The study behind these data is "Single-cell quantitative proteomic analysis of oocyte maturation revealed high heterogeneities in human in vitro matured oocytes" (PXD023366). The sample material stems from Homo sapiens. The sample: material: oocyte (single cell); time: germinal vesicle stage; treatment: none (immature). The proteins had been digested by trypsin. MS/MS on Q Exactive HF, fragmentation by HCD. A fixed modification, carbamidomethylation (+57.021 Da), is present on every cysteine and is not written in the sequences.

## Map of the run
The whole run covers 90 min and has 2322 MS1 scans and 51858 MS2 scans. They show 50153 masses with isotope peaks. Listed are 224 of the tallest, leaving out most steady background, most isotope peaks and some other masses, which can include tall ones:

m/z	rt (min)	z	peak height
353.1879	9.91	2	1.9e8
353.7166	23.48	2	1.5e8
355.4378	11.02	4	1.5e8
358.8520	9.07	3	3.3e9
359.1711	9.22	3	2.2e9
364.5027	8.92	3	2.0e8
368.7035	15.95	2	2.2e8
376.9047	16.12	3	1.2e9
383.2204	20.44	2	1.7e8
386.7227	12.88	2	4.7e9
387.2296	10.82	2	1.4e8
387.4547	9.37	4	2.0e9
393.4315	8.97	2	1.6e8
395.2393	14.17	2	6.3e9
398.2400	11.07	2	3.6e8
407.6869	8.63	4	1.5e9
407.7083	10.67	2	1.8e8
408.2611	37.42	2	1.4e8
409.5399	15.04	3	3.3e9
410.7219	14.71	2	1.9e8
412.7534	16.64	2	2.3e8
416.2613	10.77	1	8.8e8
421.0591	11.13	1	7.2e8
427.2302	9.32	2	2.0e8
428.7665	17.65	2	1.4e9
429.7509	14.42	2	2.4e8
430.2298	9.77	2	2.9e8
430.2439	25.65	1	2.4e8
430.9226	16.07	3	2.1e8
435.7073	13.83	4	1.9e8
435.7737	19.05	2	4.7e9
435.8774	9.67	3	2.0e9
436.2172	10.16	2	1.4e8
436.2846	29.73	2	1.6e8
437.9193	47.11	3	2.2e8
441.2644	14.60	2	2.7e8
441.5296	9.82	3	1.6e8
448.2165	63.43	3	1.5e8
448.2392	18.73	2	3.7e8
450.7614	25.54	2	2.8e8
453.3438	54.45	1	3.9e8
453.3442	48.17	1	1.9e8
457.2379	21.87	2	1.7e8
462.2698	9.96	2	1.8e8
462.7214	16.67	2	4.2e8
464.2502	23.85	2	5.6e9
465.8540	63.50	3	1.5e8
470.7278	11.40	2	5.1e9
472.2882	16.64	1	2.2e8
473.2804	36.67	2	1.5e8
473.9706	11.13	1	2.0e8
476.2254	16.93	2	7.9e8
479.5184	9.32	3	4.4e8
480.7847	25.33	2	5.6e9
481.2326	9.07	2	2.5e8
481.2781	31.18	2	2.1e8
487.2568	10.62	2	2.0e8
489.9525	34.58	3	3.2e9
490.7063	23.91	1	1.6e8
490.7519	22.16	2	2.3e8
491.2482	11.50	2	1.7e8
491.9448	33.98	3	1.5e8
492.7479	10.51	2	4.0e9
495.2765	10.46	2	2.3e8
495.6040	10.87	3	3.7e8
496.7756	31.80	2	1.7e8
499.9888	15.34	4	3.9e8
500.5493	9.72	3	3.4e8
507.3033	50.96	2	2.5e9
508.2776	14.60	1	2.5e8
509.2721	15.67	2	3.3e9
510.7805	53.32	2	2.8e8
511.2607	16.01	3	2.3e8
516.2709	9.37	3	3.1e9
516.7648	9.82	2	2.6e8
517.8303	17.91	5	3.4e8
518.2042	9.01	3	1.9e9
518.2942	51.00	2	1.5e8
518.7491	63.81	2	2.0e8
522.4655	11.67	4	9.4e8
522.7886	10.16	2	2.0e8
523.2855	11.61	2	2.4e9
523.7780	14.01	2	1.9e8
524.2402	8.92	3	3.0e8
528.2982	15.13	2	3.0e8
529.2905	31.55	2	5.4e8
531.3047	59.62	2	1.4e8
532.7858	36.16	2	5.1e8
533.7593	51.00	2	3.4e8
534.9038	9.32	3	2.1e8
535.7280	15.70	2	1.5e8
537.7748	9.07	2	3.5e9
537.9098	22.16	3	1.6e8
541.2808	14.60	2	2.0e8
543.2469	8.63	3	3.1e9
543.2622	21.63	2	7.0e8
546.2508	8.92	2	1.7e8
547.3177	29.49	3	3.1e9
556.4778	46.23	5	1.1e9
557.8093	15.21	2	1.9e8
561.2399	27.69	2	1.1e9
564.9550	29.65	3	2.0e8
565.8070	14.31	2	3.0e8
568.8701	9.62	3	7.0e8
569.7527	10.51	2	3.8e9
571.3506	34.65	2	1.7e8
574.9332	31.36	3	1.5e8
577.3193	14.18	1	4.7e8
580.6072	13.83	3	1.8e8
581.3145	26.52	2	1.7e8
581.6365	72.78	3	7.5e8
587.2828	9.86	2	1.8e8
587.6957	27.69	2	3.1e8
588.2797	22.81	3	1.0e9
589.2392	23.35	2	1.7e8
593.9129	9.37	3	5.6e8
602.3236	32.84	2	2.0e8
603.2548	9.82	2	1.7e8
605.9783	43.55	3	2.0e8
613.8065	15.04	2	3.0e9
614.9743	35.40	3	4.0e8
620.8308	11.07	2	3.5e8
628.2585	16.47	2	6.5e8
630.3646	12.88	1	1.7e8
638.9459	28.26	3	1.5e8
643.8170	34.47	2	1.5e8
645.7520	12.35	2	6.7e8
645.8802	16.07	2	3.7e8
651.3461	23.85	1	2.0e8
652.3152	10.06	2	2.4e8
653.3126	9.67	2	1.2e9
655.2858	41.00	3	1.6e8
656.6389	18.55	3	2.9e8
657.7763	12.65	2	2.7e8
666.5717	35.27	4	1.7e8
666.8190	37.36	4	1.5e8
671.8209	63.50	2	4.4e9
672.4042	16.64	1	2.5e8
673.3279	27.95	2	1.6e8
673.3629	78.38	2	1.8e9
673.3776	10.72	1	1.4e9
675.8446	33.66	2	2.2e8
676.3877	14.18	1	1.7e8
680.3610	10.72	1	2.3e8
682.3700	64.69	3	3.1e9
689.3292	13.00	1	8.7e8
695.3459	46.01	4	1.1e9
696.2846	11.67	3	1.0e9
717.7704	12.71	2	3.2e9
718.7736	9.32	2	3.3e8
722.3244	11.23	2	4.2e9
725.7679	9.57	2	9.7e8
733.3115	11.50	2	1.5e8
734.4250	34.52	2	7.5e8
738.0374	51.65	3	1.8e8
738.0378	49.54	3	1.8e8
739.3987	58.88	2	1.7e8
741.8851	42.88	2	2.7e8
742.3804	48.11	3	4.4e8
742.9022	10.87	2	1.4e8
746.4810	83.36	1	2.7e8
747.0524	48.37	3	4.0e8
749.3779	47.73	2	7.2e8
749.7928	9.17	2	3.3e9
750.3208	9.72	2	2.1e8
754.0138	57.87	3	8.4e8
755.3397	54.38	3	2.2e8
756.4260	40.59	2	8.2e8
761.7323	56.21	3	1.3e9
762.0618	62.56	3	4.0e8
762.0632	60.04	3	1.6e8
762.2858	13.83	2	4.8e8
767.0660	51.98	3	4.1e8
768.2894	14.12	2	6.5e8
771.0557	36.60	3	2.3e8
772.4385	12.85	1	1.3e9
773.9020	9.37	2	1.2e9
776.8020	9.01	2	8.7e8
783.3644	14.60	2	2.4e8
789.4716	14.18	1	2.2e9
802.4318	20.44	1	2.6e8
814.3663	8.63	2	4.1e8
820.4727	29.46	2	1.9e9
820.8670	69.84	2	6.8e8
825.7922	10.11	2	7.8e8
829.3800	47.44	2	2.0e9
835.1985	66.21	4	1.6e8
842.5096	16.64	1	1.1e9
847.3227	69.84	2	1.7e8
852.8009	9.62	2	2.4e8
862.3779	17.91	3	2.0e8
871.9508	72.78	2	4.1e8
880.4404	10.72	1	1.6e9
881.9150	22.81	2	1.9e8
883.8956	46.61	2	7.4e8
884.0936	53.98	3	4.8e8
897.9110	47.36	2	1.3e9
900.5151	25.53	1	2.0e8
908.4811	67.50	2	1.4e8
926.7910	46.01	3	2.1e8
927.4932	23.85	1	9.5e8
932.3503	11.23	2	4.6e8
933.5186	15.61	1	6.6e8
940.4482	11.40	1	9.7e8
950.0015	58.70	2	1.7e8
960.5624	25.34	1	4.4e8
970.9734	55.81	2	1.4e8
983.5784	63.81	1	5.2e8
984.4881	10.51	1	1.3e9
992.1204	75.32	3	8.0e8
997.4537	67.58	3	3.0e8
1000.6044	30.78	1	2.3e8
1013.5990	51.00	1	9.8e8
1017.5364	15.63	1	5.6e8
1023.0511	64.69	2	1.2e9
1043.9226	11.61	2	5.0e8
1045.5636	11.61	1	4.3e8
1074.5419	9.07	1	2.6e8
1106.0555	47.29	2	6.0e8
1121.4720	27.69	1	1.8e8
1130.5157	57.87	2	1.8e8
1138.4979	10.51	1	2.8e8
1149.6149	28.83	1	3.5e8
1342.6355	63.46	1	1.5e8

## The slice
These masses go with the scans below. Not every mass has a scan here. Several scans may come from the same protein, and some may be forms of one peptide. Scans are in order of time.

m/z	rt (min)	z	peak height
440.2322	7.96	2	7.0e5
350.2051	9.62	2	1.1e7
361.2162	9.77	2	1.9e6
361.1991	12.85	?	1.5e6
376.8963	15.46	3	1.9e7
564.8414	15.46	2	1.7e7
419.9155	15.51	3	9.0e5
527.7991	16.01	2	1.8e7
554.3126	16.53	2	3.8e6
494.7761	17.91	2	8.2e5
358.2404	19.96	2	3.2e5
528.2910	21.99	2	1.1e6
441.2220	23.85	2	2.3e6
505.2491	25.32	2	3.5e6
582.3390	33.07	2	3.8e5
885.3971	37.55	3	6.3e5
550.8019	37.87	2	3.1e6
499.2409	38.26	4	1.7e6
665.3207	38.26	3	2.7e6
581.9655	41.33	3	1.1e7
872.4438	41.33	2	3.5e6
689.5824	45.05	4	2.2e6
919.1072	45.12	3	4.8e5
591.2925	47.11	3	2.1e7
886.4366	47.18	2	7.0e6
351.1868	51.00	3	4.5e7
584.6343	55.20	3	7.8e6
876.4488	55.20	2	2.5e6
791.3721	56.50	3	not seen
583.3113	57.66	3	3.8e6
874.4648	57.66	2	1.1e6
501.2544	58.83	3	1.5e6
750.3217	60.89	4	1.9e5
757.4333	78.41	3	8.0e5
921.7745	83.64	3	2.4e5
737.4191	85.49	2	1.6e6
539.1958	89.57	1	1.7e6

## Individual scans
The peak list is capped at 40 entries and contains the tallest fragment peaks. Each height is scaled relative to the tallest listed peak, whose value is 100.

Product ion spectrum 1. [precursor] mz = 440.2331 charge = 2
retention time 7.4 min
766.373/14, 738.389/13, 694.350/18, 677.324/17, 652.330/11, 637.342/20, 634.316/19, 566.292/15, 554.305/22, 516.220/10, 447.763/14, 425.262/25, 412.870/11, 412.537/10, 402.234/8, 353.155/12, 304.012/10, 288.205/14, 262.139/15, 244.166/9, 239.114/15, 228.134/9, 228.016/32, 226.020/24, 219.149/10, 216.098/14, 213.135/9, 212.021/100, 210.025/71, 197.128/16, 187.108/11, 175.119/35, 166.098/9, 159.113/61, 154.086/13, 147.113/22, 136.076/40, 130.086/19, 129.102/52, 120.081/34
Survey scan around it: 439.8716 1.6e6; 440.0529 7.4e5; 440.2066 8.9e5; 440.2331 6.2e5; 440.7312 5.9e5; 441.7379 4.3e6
Candidates:
#1 LNFKDDK | fairly confident, 95%
Protein: Protein LSM14 homolog B (LSM14B, Q9BX40) (or a close relative)
Annotated peaks:
120.081	imm. F
129.102	y1-H2O
130.086	y1-NH3
147.113	y1
228.134	b2
262.139	y2
634.316	y5-H2O
652.330	y5
766.373	y6

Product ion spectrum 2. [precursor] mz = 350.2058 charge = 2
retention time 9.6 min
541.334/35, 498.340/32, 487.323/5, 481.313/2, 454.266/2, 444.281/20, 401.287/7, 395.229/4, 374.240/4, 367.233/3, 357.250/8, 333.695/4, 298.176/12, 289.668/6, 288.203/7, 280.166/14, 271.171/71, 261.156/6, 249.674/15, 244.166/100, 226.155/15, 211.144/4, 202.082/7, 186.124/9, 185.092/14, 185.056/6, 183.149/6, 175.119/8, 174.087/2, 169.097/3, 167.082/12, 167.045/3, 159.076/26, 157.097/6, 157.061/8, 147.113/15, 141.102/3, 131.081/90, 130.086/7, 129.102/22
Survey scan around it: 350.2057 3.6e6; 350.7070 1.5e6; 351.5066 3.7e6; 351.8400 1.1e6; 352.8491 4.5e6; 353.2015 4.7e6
Candidates:
#1 SAPSIPK | fairly confident, 85%
Protein: Malate dehydrogenase, cytoplasmic (MDH1, P40925) (or a close relative)
Annotated peaks:
129.102	y1-H2O
130.086	y1-NH3
131.081	a2
141.102	internal AP-CO
147.113	y1
157.097	internal PS-CO
159.076	b2
167.082	internal PS-H2O
169.097	internal AP
183.149	internal IP-CO
185.092	internal PS
211.144	internal IP
226.155	y2-H2O
244.166	y2
271.171	y5^2
298.176	y6-NH3^2
357.250	y3
395.229	internal PSIP
444.281	y4
541.334	y5

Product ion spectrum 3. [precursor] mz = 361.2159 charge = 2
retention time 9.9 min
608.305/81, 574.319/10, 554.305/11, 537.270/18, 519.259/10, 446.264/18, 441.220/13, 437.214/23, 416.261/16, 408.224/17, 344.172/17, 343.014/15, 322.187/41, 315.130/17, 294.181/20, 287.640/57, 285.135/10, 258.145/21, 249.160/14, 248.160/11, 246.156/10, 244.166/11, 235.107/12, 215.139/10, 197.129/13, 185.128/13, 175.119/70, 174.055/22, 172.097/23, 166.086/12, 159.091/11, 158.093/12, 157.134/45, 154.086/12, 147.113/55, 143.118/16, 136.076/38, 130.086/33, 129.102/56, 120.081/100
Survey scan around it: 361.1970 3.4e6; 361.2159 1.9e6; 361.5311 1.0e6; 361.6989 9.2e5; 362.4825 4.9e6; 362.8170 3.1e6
Candidates:
#1 VPPPSPK | fairly confident, 90%
Protein: ATPase family AAA domain-containing protein 5 (ATAD5, Q96QE3)
Annotated peaks:
129.102	y1-H2O
130.086	y1-NH3
147.113	y1
197.129	b2
244.166	y2
294.181	b3

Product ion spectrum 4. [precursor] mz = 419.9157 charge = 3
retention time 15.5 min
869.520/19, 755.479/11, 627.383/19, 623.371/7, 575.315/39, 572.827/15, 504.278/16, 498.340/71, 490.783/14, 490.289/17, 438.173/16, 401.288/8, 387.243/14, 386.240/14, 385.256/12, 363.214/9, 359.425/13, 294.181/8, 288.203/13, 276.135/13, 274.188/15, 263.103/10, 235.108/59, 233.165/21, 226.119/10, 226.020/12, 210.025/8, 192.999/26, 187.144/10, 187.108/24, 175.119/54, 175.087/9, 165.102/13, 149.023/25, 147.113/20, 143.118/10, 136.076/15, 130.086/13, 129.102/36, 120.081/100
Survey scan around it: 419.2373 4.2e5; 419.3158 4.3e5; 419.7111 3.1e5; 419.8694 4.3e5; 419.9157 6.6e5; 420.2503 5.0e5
Candidates:
#1 IFQNKEPLIR | confident, 99%
Protein: NACHT, LRR and PYD domains-containing protein 11 (NLRP11, P59045)
Annotated peaks:
120.081	imm. F
175.119	y1
233.165	a2
276.135	internal FQ
288.203	y2
401.288	y3
490.289	y8-H2O^2
490.783	y8-NH3^2
498.340	y4
572.827	y9^2
627.383	y5
755.479	y6
869.520	y7

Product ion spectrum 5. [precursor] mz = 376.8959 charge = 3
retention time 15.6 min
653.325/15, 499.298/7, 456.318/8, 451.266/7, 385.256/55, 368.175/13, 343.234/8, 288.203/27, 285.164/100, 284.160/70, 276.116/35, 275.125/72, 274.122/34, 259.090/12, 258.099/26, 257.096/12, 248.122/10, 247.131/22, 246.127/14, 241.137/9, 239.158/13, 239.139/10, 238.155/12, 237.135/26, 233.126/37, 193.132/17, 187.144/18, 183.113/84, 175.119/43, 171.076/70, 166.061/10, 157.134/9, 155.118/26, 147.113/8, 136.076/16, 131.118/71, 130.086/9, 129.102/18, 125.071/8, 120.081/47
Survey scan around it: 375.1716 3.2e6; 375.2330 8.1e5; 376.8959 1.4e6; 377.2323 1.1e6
Candidates:
#1 KLTLSSNPLR | fairly confident, 90%
Protein: NACHT, LRR and PYD domains-containing protein 11 (NLRP11, P59045)
Annotated peaks:
175.119	y1
193.132	y3^2
288.203	y2
343.234	b3
385.256	y3
456.318	b4
499.298	y4

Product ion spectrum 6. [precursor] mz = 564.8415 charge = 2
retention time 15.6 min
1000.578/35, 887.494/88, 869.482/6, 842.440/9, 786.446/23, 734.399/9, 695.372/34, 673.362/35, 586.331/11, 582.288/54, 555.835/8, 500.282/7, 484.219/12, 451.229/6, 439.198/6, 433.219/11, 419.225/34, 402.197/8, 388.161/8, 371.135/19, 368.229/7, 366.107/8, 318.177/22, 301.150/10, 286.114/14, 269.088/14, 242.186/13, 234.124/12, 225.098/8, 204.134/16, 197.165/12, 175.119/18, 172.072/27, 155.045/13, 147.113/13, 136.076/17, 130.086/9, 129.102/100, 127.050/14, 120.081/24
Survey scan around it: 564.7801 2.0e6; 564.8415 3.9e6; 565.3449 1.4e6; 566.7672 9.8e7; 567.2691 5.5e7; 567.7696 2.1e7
Candidates:
#1 KLTLSSNPLR | confident, 99%
Protein: NACHT, LRR and PYD domains-containing protein 11 (NLRP11, P59045)
Annotated peaks:
175.119	y1
242.186	b2
368.229	y3-NH3
402.197	internal LSSN
555.835	p-H2O^2
586.331	y5
673.362	y6
786.446	y7
869.482	y8-H2O
887.494	y8
1000.578	y9

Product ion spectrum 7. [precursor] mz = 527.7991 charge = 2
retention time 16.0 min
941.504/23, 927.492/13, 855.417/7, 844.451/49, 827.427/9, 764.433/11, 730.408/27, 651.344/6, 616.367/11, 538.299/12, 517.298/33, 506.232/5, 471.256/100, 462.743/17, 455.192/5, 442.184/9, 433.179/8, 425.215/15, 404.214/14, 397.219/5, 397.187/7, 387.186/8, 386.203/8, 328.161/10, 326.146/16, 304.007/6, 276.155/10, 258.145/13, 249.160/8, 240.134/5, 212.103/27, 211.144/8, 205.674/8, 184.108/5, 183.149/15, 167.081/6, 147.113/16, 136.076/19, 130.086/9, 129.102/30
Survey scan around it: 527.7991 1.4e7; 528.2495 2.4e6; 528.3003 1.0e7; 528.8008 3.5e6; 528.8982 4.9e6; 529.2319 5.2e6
Candidates:
#1 LPNNVLQEK | confident, 99%
Protein: Afamin (AFM, P43652)
Annotated peaks:
129.102	y1-H2O
130.086	y1-NH3
147.113	y1
183.149	a2
184.108	internal PN-CO
211.144	b2
212.103	internal PN
258.145	y2-H2O
276.155	y2
326.146	internal PNN
328.161	internal NNV
386.203	y3-H2O
387.186	y3-NH3
404.214	y3
425.215	internal PNNV
462.743	y8-NH3^2
471.256	y8^2
517.298	y4
538.299	b5
616.367	y5
730.408	y6
827.427	y7-NH3
844.451	y7
941.504	y8

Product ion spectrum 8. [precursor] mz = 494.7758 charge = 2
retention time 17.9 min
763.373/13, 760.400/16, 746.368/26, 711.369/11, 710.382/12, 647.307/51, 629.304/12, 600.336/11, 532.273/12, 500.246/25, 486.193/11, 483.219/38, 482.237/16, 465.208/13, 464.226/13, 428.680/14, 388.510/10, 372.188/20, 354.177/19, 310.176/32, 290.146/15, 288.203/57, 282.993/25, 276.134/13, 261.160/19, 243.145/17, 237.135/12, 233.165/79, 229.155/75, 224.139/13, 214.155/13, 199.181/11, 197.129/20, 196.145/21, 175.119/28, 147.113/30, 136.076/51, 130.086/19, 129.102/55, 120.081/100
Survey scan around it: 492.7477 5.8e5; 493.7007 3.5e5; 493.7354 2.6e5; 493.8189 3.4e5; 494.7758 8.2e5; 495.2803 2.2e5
Candidates:
#1 IFQNKEPL | tentative, 50%
Protein: NACHT, LRR and PYD domains-containing protein 11 (NLRP11, P59045), if the peptide is right
Annotated peaks:
120.081	imm. F
229.155	y2
233.165	a2
243.145	b2-H2O
261.160	b2
372.188	b3-NH3
500.246	internal QNKE
600.336	y5
710.382	y6-H2O
711.369	y6-NH3
760.400	b6

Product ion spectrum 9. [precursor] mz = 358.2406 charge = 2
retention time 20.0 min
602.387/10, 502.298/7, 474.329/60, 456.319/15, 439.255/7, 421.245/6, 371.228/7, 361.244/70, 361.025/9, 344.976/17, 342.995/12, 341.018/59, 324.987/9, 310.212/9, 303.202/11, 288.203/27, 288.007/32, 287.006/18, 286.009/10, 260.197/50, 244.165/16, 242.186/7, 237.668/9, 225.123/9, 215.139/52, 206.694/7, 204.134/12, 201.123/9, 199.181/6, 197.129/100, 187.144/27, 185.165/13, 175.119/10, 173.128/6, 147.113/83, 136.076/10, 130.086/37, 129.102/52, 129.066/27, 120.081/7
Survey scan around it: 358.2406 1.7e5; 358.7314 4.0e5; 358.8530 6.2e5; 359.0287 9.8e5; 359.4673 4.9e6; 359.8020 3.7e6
Candidates:
#1 LSLVVGK | confident, 98%
Protein: Protein DOP1B (DOP1B, Q9Y3R5)
Annotated peaks:
129.102	y1-H2O
130.086	y1-NH3
147.113	y1
173.128	a2
201.123	b2
204.134	y2
303.202	y3
602.387	y6

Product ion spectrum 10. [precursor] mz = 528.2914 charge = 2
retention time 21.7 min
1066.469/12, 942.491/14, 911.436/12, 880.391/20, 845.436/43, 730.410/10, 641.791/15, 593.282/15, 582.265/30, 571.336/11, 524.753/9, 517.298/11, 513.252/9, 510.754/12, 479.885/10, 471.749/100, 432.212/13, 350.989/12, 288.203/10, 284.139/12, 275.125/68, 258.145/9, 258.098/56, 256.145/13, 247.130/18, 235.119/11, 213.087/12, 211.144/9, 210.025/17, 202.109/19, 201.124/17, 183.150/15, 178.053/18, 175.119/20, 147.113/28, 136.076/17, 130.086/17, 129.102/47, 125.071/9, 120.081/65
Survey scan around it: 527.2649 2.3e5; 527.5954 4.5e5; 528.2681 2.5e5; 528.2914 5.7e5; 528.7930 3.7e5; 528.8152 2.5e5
Relative to scan 7, this peptide measures about 0.98 Da heavier. Shared peaks include scan 7's b2, y1, y4 and y6. Moved by the same mass, divided by the ion's charge: scan 7's y7 to 845.436, y8 to 942.491, y8^2 to 471.749.
Candidates:
#1 LPN[Deamidated]NVLQEK | fairly confident, 95%
Protein: Afamin (AFM, P43652)
Annotated peaks:
129.102	y1-H2O
130.086	y1-NH3
147.113	y1
183.150	a2
211.144	b2
258.145	y2-H2O
471.749	y8^2
517.298	y4
730.410	y6
845.436	y7
942.491	y8

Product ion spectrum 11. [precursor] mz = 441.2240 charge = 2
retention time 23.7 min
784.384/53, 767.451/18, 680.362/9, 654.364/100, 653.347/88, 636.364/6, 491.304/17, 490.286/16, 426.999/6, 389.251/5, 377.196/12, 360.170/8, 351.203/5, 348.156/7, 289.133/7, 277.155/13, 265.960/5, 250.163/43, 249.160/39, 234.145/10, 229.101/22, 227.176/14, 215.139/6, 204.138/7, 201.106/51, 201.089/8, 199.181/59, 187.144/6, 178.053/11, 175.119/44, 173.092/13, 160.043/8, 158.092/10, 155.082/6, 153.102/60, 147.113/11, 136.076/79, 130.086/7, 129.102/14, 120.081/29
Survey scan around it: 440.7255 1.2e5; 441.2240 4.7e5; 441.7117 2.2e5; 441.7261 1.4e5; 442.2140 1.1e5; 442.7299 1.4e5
Candidates:
#1 PMYLAMR | confident, 99%
Protein: E3 ubiquitin-protein ligase synoviolin (SYVN1, Q86TM6)
Annotated peaks:
136.076	imm. Y
158.092	y1-NH3
175.119	y1
201.106	a2
229.101	b2
249.160	internal YL-CO
277.155	internal YL
289.133	y2-NH3
360.170	y3-NH3
377.196	y3
490.286	y4
653.347	y5
784.384	y6

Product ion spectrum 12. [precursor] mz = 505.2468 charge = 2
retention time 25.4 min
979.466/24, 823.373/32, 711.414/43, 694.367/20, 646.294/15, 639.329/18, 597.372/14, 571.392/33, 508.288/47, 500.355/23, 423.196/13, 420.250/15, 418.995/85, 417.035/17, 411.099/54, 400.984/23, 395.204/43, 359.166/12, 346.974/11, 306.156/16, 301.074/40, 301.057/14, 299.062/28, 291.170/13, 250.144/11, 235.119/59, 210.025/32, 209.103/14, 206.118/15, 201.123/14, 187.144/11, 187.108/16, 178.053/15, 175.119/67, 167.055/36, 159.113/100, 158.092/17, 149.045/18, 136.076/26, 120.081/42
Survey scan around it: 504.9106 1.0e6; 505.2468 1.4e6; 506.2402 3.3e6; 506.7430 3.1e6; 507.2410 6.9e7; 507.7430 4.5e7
Candidates:
#1 DIDILIVR, carrying an iron(III) ion in place of three protons (+52.911 Da) at an undetermined site | doubtful, 30%
Protein: Isocitrate dehydrogenase [NAD] subunit gamma, mitochondrial (IDH3G, P51553), if the peptide is right
Annotated peaks:
158.092	y1-NH3
175.119	y1
201.123	a2
500.355	y4

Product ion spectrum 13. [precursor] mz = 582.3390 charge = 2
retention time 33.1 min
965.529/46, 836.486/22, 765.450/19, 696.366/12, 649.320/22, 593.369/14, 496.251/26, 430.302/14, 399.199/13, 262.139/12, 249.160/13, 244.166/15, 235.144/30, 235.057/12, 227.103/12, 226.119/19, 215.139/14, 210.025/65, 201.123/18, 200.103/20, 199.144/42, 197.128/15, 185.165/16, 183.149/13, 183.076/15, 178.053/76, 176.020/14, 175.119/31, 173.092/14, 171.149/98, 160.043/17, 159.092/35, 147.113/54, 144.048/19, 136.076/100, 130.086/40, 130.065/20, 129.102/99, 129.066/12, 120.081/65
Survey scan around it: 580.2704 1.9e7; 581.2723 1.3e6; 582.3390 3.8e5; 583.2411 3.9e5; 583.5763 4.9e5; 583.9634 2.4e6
Candidates:
#1 VVEATAYGLIK | confident, 99%
Protein: Mast/stem cell growth factor receptor Kit (KIT, P10721)
Annotated peaks:
129.102	y1-H2O
130.086	y1-NH3
136.076	imm. Y
147.113	y1
171.149	a2
199.144	b2
430.302	y4
593.369	y5
765.450	y7
836.486	y8
965.529	y9

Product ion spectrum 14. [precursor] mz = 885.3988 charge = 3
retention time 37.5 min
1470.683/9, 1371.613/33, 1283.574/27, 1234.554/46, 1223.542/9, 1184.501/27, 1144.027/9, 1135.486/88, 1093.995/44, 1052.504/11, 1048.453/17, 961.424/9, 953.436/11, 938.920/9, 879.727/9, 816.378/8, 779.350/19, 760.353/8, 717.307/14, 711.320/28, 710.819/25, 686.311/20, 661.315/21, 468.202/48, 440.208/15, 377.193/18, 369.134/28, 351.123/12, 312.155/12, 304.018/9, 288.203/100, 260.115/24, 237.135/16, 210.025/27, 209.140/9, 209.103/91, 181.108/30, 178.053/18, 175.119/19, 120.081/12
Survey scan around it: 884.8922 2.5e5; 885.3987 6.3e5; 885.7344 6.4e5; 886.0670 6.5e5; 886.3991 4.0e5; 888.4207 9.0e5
Candidates:
#1 HACVPVDFEEVHVSSNADEEDIR | confident, 99%
Protein: Isocitrate dehydrogenase [NAD] subunit gamma, mitochondrial (IDH3G, P51553)
Annotated peaks:
120.081	imm. F
175.119	y1
181.108	a2
209.103	b2
209.140	internal VH-CO
237.135	internal VH
288.203	y2
312.155	internal PVD
351.123	b3-H2O
369.134	b3
440.208	a4
468.202	b4
661.315	y5
686.311	y12^2
710.819	b12^2
711.320	b12^2 13C
717.307	internal PVDFEE
760.353	b13^2
779.350	b7
879.727	p-NH3^3
961.424	y8
1048.453	y9
1093.995	y19^2
1135.486	y10
1184.501	b10
1223.542	y21^2
1234.554	y11
1283.574	b11
1371.613	y12
1470.683	y13

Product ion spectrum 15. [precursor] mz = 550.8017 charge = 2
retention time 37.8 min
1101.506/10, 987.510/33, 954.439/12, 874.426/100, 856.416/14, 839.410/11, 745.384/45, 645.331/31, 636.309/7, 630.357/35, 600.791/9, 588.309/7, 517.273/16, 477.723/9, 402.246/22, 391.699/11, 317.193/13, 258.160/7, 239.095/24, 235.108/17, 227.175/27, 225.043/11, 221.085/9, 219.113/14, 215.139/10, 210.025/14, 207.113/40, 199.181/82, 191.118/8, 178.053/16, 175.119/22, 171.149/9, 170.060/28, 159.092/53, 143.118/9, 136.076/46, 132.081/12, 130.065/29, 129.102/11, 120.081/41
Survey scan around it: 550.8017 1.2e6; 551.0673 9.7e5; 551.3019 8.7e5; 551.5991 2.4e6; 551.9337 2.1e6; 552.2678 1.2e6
Candidates:
#1 ILEDLDNIR | confident, 99%
Protein: NACHT, LRR and PYD domains-containing protein 11 (NLRP11, P59045)
Annotated peaks:
175.119	y1
199.181	a2
227.175	b2
402.246	y3
517.273	y4
630.357	y5
745.384	y6
856.416	y7-H2O
874.426	y7
987.510	y8

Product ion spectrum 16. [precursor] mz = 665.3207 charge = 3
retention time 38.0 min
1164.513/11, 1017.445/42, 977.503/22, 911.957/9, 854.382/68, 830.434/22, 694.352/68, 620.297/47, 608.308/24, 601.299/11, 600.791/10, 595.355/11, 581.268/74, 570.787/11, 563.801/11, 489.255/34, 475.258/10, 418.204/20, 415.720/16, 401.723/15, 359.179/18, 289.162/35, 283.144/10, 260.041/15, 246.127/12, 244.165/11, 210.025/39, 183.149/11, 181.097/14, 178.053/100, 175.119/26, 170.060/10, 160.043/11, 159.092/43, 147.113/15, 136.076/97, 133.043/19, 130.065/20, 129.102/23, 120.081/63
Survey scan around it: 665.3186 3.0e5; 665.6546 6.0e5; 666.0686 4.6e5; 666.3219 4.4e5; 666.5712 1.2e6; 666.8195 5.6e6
Candidates:
#1 LTHHMPLFYCLYENR | confident, 99%
Protein: NACHT, LRR and PYD domains-containing protein 11 (NLRP11, P59045)
Annotated peaks:
120.081	imm. F
133.043	imm. C(cam)
136.076	imm. Y
175.119	y1
289.162	y2
359.179	b6^2
415.720	b7^2
418.204	y3
489.255	b4
570.787	b9^2
581.268	y4
620.297	b5
694.352	y5
830.434	b7
854.382	y6
977.503	b8
1017.445	y7
1164.513	y8

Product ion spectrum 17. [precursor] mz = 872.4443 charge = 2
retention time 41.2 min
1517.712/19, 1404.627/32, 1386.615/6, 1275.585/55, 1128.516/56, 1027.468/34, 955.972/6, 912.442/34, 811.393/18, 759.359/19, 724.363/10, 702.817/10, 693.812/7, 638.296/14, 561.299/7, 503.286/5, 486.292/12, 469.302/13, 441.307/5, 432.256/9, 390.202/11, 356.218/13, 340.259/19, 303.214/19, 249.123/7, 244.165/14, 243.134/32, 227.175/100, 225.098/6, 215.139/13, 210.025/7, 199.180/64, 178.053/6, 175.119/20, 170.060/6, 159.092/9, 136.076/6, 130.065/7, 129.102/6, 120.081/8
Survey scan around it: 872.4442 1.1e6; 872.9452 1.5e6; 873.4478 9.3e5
Candidates:
#1 LLLEFTDTSYEEKR | confident, 99%
Protein: Glutathione S-transferase Mu 3 (GSTM3, P21266)
Annotated peaks:
120.081	imm. F
136.076	imm. Y
175.119	y1
199.180	a2
215.139	internal LE-CO
227.175	b2
243.134	internal LE
249.123	internal FT
303.214	y2
340.259	b3
356.218	internal LLE
390.202	internal LEF
432.256	y3
441.307	a4
469.302	b4
503.286	internal LLEF
561.299	y4
638.296	y10^2
693.812	y11-H2O^2
702.817	y11^2
724.363	y5
759.359	y12^2
811.393	y6
912.442	y7
1027.468	y8
1128.516	y9
1275.585	y10
1386.615	y11-H2O
1404.627	y11
1517.712	y12

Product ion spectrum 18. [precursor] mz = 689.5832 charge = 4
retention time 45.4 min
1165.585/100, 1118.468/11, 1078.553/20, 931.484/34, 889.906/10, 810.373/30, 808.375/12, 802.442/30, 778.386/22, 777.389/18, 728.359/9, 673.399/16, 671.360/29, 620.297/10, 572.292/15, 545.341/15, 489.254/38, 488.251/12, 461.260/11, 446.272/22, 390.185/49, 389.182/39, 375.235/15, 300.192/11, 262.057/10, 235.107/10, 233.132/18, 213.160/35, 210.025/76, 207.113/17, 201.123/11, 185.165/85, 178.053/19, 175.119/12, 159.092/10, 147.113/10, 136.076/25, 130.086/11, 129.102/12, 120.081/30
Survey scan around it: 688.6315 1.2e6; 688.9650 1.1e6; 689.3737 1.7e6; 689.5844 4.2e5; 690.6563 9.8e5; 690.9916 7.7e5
Candidates:
#1 LTHHMPLFYCLYENREEEFVK | fairly confident, 90%
Protein: NACHT, LRR and PYD domains-containing protein 11 (NLRP11, P59045)
Annotated peaks:
120.081	imm. F
129.102	y1-H2O
130.086	y1-NH3
136.076	imm. Y
147.113	y1
461.260	a4
489.254	b4
620.297	b5
728.359	y11^2
808.375	y12^2
889.906	y13^2
Likely interfering peptide: VISFEEQVASIR [z=2] - y1 175.119, b2 213.160, b3 300.192, y3 375.235, y4 446.272, y5 545.341, y6 673.399, y7 802.442, y8 931.484, y9 1078.553, y10 1165.585

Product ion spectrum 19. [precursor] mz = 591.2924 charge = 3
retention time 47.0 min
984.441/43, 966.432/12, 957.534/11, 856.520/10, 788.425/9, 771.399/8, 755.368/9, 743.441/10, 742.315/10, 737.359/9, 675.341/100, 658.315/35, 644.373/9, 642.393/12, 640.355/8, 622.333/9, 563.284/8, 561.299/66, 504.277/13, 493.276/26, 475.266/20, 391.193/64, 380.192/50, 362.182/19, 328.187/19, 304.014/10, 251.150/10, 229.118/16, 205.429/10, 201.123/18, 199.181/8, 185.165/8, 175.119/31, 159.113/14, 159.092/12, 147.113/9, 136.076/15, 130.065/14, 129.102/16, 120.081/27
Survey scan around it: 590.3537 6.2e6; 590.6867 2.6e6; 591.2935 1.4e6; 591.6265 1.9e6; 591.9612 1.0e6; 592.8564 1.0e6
Candidates:
#1 ELHIFDNDLNGISER | confident, 99%
Protein: NACHT, LRR and PYD domains-containing protein 11 (NLRP11, P59045)
Annotated peaks:
120.081	imm. F
175.119	y1
201.123	internal IS
229.118	internal DL
251.150	internal LH
362.182	b3-H2O
380.192	b3
391.193	y3
475.266	b4-H2O
493.276	b4
504.277	y4
561.299	y5
622.333	b5-H2O
658.315	y6-NH3
675.341	y6
737.359	b6-H2O
755.368	b6
771.399	y7-NH3
788.425	y7
966.432	b8-H2O
984.441	b8

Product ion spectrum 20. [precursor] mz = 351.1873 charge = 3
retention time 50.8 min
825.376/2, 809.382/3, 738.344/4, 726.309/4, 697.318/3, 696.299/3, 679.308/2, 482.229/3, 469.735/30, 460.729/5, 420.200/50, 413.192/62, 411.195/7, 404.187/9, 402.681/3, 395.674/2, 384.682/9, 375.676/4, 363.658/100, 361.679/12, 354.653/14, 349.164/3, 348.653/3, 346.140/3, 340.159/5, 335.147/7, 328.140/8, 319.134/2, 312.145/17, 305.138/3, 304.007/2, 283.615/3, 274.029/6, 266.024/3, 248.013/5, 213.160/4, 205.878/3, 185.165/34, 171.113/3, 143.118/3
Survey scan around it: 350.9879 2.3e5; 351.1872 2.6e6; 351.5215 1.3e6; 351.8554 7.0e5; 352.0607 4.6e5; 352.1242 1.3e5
Candidates: not identified

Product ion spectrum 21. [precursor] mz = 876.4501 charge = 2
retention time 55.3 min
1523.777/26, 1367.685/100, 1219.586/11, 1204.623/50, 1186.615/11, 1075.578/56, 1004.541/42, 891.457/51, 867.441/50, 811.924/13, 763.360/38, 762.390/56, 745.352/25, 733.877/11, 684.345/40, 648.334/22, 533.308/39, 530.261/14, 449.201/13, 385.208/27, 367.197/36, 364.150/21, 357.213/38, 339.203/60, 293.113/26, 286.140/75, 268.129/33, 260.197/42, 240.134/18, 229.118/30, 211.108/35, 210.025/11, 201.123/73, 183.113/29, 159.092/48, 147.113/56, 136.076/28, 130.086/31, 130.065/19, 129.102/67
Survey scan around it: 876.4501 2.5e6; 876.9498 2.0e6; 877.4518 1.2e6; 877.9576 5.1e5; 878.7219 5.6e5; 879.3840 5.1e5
Candidates:
#1 EVGVYEALKDDSWLK | confident, 99%
Protein: Malate dehydrogenase, cytoplasmic (MDH1, P40925)
Annotated peaks:
129.102	y1-H2O
130.086	y1-NH3
136.076	imm. Y
147.113	y1
159.092	imm. W
201.123	a2
211.108	b2-H2O
229.118	b2
260.197	y2
268.129	b3-H2O
286.140	b3
293.113	internal YE
357.213	a4
364.150	internal YEA
367.197	b4-H2O
385.208	b4
449.201	internal GVYE
530.261	b5-H2O
533.308	y4
648.334	y5
684.345	y11^2
733.877	y12^2
745.352	y6-H2O
762.390	y13^2
763.360	y6
811.924	y14^2
867.441	p-H2O^2
891.457	y7
1004.541	y8
1075.578	y9
1186.615	y10-H2O
1204.623	y10
1219.586	b11
1367.685	y11
1523.777	y13

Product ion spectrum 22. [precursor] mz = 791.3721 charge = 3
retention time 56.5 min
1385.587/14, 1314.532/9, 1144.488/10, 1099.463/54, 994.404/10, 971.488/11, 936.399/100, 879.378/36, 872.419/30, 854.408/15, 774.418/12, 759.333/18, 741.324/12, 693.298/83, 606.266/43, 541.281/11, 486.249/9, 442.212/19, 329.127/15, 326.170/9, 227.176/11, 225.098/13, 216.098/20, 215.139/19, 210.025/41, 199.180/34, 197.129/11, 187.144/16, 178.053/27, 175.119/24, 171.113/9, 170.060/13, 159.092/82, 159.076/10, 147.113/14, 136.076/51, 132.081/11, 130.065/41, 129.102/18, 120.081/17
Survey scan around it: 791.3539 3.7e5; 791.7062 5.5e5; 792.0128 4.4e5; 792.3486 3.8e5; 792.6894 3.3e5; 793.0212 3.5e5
Candidates:
#1 LTESLCALVASQYGWSGNMER | fairly confident, 90%
Protein: Putative endoplasmin-like protein (HSP90B2P, Q58FF3)
Annotated peaks:
136.076	imm. Y
159.076	internal AS
159.092	imm. W
171.113	internal VA
175.119	y1
187.144	a2
197.129	b2-H2O
215.139	b2
216.098	internal SQ
326.170	b3-H2O
606.266	y5
693.298	y6
879.378	y7
936.399	y8
1099.463	y9
1385.587	y12

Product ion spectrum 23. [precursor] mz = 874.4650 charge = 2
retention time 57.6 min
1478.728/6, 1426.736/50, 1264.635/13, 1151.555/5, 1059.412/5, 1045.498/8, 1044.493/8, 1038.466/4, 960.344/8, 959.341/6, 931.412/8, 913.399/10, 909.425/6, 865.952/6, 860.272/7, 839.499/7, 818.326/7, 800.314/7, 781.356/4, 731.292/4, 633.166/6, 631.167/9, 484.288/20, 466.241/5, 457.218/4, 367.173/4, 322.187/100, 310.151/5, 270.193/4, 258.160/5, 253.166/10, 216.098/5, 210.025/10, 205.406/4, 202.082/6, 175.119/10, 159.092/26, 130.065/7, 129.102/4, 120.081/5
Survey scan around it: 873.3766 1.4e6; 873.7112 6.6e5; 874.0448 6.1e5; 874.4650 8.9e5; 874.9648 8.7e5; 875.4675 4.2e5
Candidates:
#1 IRVDIIENQVMDFR | confident, 99%
Protein: Glutathione S-transferase Mu 3 (GSTM3, P21266)
Annotated peaks:
120.081	imm. F
175.119	y1
253.166	b2-NH3
270.193	b2
322.187	y2
484.288	b4
839.499	b7
865.952	p-NH3^2
909.425	y7
1038.466	y8
1151.555	y9
1264.635	y10
1426.736	b12
1478.728	y12

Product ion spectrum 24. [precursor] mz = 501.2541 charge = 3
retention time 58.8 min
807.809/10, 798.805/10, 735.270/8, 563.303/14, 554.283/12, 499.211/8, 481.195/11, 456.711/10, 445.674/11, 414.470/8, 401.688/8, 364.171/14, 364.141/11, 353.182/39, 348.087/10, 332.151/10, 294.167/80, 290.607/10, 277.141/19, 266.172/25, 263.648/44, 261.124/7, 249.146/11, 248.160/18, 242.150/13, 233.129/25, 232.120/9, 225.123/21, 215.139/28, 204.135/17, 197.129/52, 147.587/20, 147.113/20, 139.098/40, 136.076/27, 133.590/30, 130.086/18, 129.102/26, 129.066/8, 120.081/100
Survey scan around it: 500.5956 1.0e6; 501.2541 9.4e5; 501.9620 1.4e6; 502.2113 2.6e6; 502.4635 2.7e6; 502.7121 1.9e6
Candidates:
#1 RHM[Oxidation]ITHTGNGPHK | doubtful, 35%
Protein: Zinc finger protein 441 (ZNF441, Q8N8Z8), if the peptide is right
Annotated peaks:
129.102	y1-H2O
130.086	y1-NH3
147.113	y1
147.587	b2^2
266.172	a2
277.141	b2-NH3
294.167	b2
554.283	b4

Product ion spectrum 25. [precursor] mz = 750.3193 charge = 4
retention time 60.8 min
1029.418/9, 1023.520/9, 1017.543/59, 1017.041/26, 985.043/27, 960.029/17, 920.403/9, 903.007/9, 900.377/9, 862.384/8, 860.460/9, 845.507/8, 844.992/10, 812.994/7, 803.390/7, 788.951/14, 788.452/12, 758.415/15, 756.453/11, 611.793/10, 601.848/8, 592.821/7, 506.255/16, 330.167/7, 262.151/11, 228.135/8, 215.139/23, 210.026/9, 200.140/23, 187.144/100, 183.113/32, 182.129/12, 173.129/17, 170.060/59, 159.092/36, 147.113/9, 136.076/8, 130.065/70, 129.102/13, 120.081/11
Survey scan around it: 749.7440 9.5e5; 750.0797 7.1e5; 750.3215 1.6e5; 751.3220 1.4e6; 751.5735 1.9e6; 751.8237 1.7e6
Candidates:
#1 KPEDWDEEMDGEWEPPVIQNPEYK with a potassium ion in place of a proton (+37.956 Da); the site is not settled | tentative, 40%
Protein: Calreticulin (CALR, P27797), if the peptide is right
Annotated peaks:
129.102	y1-H2O
136.076	imm. Y
147.113	y1
159.092	imm. W
592.821	y10^2
862.384	y14^2
900.377	b7
1029.418	b8

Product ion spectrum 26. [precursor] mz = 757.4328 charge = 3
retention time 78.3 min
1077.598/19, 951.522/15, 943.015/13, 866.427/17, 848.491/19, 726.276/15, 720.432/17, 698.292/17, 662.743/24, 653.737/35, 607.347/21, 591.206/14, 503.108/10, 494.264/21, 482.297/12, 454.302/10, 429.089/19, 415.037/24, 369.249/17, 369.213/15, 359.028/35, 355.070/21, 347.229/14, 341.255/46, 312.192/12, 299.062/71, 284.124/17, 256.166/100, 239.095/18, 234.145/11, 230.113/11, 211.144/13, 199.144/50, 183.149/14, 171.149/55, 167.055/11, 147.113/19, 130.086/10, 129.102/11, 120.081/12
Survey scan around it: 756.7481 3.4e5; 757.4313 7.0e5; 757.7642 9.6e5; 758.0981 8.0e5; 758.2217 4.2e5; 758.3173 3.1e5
Candidates:
#1 VVGLPLTGLNTQTQQLLM[Oxidation]TVK | confident, 99%
Protein: NACHT, LRR and PYD domains-containing protein 11 (NLRP11, P59045)
Annotated peaks:
129.102	y1-H2O
130.086	y1-NH3
147.113	y1
171.149	a2
183.149	internal LP-CO
199.144	b2
211.144	internal LP
230.113	internal TQ
256.166	b3
312.192	internal PLT
341.255	a4
347.229	y3
369.213	internal PLTG
369.249	b4
482.297	internal PLTGL
494.264	y4
607.347	y5
720.432	y6
848.491	y7
943.015	y17-NH3^2
951.522	y17^2
1077.598	y9

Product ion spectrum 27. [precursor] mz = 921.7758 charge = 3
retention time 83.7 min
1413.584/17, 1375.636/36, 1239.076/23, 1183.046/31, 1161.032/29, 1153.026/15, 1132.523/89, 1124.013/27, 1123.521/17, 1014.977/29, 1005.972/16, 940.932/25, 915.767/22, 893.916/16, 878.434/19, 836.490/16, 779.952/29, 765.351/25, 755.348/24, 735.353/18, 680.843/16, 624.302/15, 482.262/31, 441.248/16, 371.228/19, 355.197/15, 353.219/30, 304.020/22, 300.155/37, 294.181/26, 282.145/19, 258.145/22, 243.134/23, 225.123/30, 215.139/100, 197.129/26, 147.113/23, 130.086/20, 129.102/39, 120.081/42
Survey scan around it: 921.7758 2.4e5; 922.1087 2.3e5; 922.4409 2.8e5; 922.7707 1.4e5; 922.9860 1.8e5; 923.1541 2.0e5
Candidates:
#1 EIGVTPASQPGSIIPNSNLDYMFFK and a potassium ion in place of a proton (+37.956 Da), position not fixed by the fragments | tentative, 40%
Protein: NACHT, LRR and PYD domains-containing protein 11 (NLRP11, P59045), if the peptide is right
Annotated peaks:
120.081	imm. F
129.102	y1-H2O
130.086	y1-NH3
147.113	y1
215.139	a2
225.123	b2-H2O
243.134	b2
258.145	internal GVT
282.145	b3-H2O
294.181	y2
300.155	b3
355.197	internal GVTP
371.228	internal IGVT
441.248	y3
482.262	b5-H2O
735.353	y5
915.767	p-H2O^3
940.932	y16^2
1123.521	y20-H2O^2
1124.013	y20-NH3^2
1132.523	y20^2
1183.046	y21^2
1413.584	y11

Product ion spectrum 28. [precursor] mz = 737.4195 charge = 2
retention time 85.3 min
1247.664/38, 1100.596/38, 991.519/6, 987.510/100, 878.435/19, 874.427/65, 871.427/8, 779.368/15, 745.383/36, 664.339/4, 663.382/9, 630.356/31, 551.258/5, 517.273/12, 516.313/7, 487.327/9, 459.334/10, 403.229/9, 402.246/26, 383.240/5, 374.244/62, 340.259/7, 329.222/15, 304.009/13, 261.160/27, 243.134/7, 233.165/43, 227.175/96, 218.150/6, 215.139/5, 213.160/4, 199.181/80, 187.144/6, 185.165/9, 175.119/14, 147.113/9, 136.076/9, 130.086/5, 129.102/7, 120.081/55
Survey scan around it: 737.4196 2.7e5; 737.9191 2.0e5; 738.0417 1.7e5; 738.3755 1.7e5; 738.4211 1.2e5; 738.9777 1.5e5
Against scan 15, the neutral mass is about 373.24 Da heavier. The peaks in common include scan 15's b2, y1, y3, y4, y5, y6, y7 and y8.
Candidates:
#1 LLFILEDLDNIR | confident, 99%
Protein: NACHT, LRR and PYD domains-containing protein 11 (NLRP11, P59045)
Annotated peaks:
120.081	imm. F
175.119	y1
199.181	a2
215.139	internal LE-CO
227.175	b2
233.165	internal LF-CO
243.134	internal LE
261.160	internal LF
374.244	b3
402.246	y3
459.334	a4
487.327	b4
517.273	y4
630.356	y5
745.383	y6
874.427	y7
987.510	y8
1100.596	y9
1247.664	y10

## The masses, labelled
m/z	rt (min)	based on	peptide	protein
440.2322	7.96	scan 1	LNFKDDK	LSM14B (or a close relative)
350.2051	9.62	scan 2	SAPSIPK	MDH1 (or a close relative)
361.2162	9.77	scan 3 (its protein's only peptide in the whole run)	VPPPSPK	ATAD5 (rests on one peptide)
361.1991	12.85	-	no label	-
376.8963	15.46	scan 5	KLTLSSNPLR	NLRP11
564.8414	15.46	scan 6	KLTLSSNPLR	NLRP11
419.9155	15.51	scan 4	IFQNKEPLIR	NLRP11
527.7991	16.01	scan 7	LPNNVLQEK	AFM
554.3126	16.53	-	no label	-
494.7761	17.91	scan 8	IFQNKEPL (uncertain)	NLRP11, if the peptide is right
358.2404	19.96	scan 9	LSLVVGK	DOP1B
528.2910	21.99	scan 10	LPN[Deamidated]NVLQEK	AFM
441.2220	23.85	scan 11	PMYLAMR	SYVN1
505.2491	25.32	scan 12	DIDILIVR and an iron(III) ion in place of three protons (+52.911 Da), position not fixed by the fragments (only a guess)	IDH3G, if the peptide is right
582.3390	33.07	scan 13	VVEATAYGLIK	KIT
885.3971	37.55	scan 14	HACVPVDFEEVHVSSNADEEDIR	IDH3G
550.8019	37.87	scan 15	ILEDLDNIR	NLRP11
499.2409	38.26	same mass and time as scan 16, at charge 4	LTHHMPLFYCLYENR	NLRP11
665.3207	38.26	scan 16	LTHHMPLFYCLYENR	NLRP11
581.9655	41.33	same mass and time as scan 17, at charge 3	LLLEFTDTSYEEKR	GSTM3
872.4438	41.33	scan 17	LLLEFTDTSYEEKR	GSTM3
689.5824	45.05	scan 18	LTHHMPLFYCLYENREEEFVK	NLRP11
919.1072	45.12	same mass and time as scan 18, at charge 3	LTHHMPLFYCLYENREEEFVK	NLRP11
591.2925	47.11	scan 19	ELHIFDNDLNGISER	NLRP11
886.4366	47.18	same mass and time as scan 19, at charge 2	ELHIFDNDLNGISER	NLRP11
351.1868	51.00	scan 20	no label	-
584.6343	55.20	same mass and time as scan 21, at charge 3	EVGVYEALKDDSWLK	MDH1
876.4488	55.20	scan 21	EVGVYEALKDDSWLK	MDH1
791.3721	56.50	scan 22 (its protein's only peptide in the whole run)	LTESLCALVASQYGWSGNMER	HSP90B2P (rests on one peptide)
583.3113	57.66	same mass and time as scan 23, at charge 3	IRVDIIENQVMDFR	GSTM3
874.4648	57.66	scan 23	IRVDIIENQVMDFR	GSTM3
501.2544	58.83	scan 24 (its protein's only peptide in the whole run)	RHM[Oxidation]ITHTGNGPHK (only a guess)	ZNF441, if the peptide is right (rests on one peptide)
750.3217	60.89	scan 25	KPEDWDEEMDGEWEPPVIQNPEYK plus a potassium ion in place of a proton (+37.956 Da), site not determined (only a guess)	CALR, if the peptide is right
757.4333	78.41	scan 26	VVGLPLTGLNTQTQQLLM[Oxidation]TVK	NLRP11
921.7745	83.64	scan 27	EIGVTPASQPGSIIPNSNLDYMFFK, carrying a potassium ion in place of a proton (+37.956 Da) at an undetermined site (only a guess)	NLRP11, if the peptide is right
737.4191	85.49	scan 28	LLFILEDLDNIR	NLRP11
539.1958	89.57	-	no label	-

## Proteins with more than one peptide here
- Scans 2 and 21: 2 peptides of Malate dehydrogenase, cytoplasmic (MDH1, P40925). These scans cover residues 143-149 and 206-220 of its 334 residues. 1 of the peptides could also come from a close relative.
- Scans 4, 5, 6, 15, 16, 18, 19, 26 and 28: 8 peptides of NACHT, LRR and PYD domains-containing protein 11 (NLRP11, P59045). These scans cover residues 224-235, 539-559, 601-610, 637-651, 750-759 and 950-970 of its 1033 residues. Scans 8 and 27 may belong here too.
- Scans 17 and 23: 2 peptides of Glutathione S-transferase Mu 3 (GSTM3, P21266). These scans cover residues 23-36 and 99-112 of its 225 residues.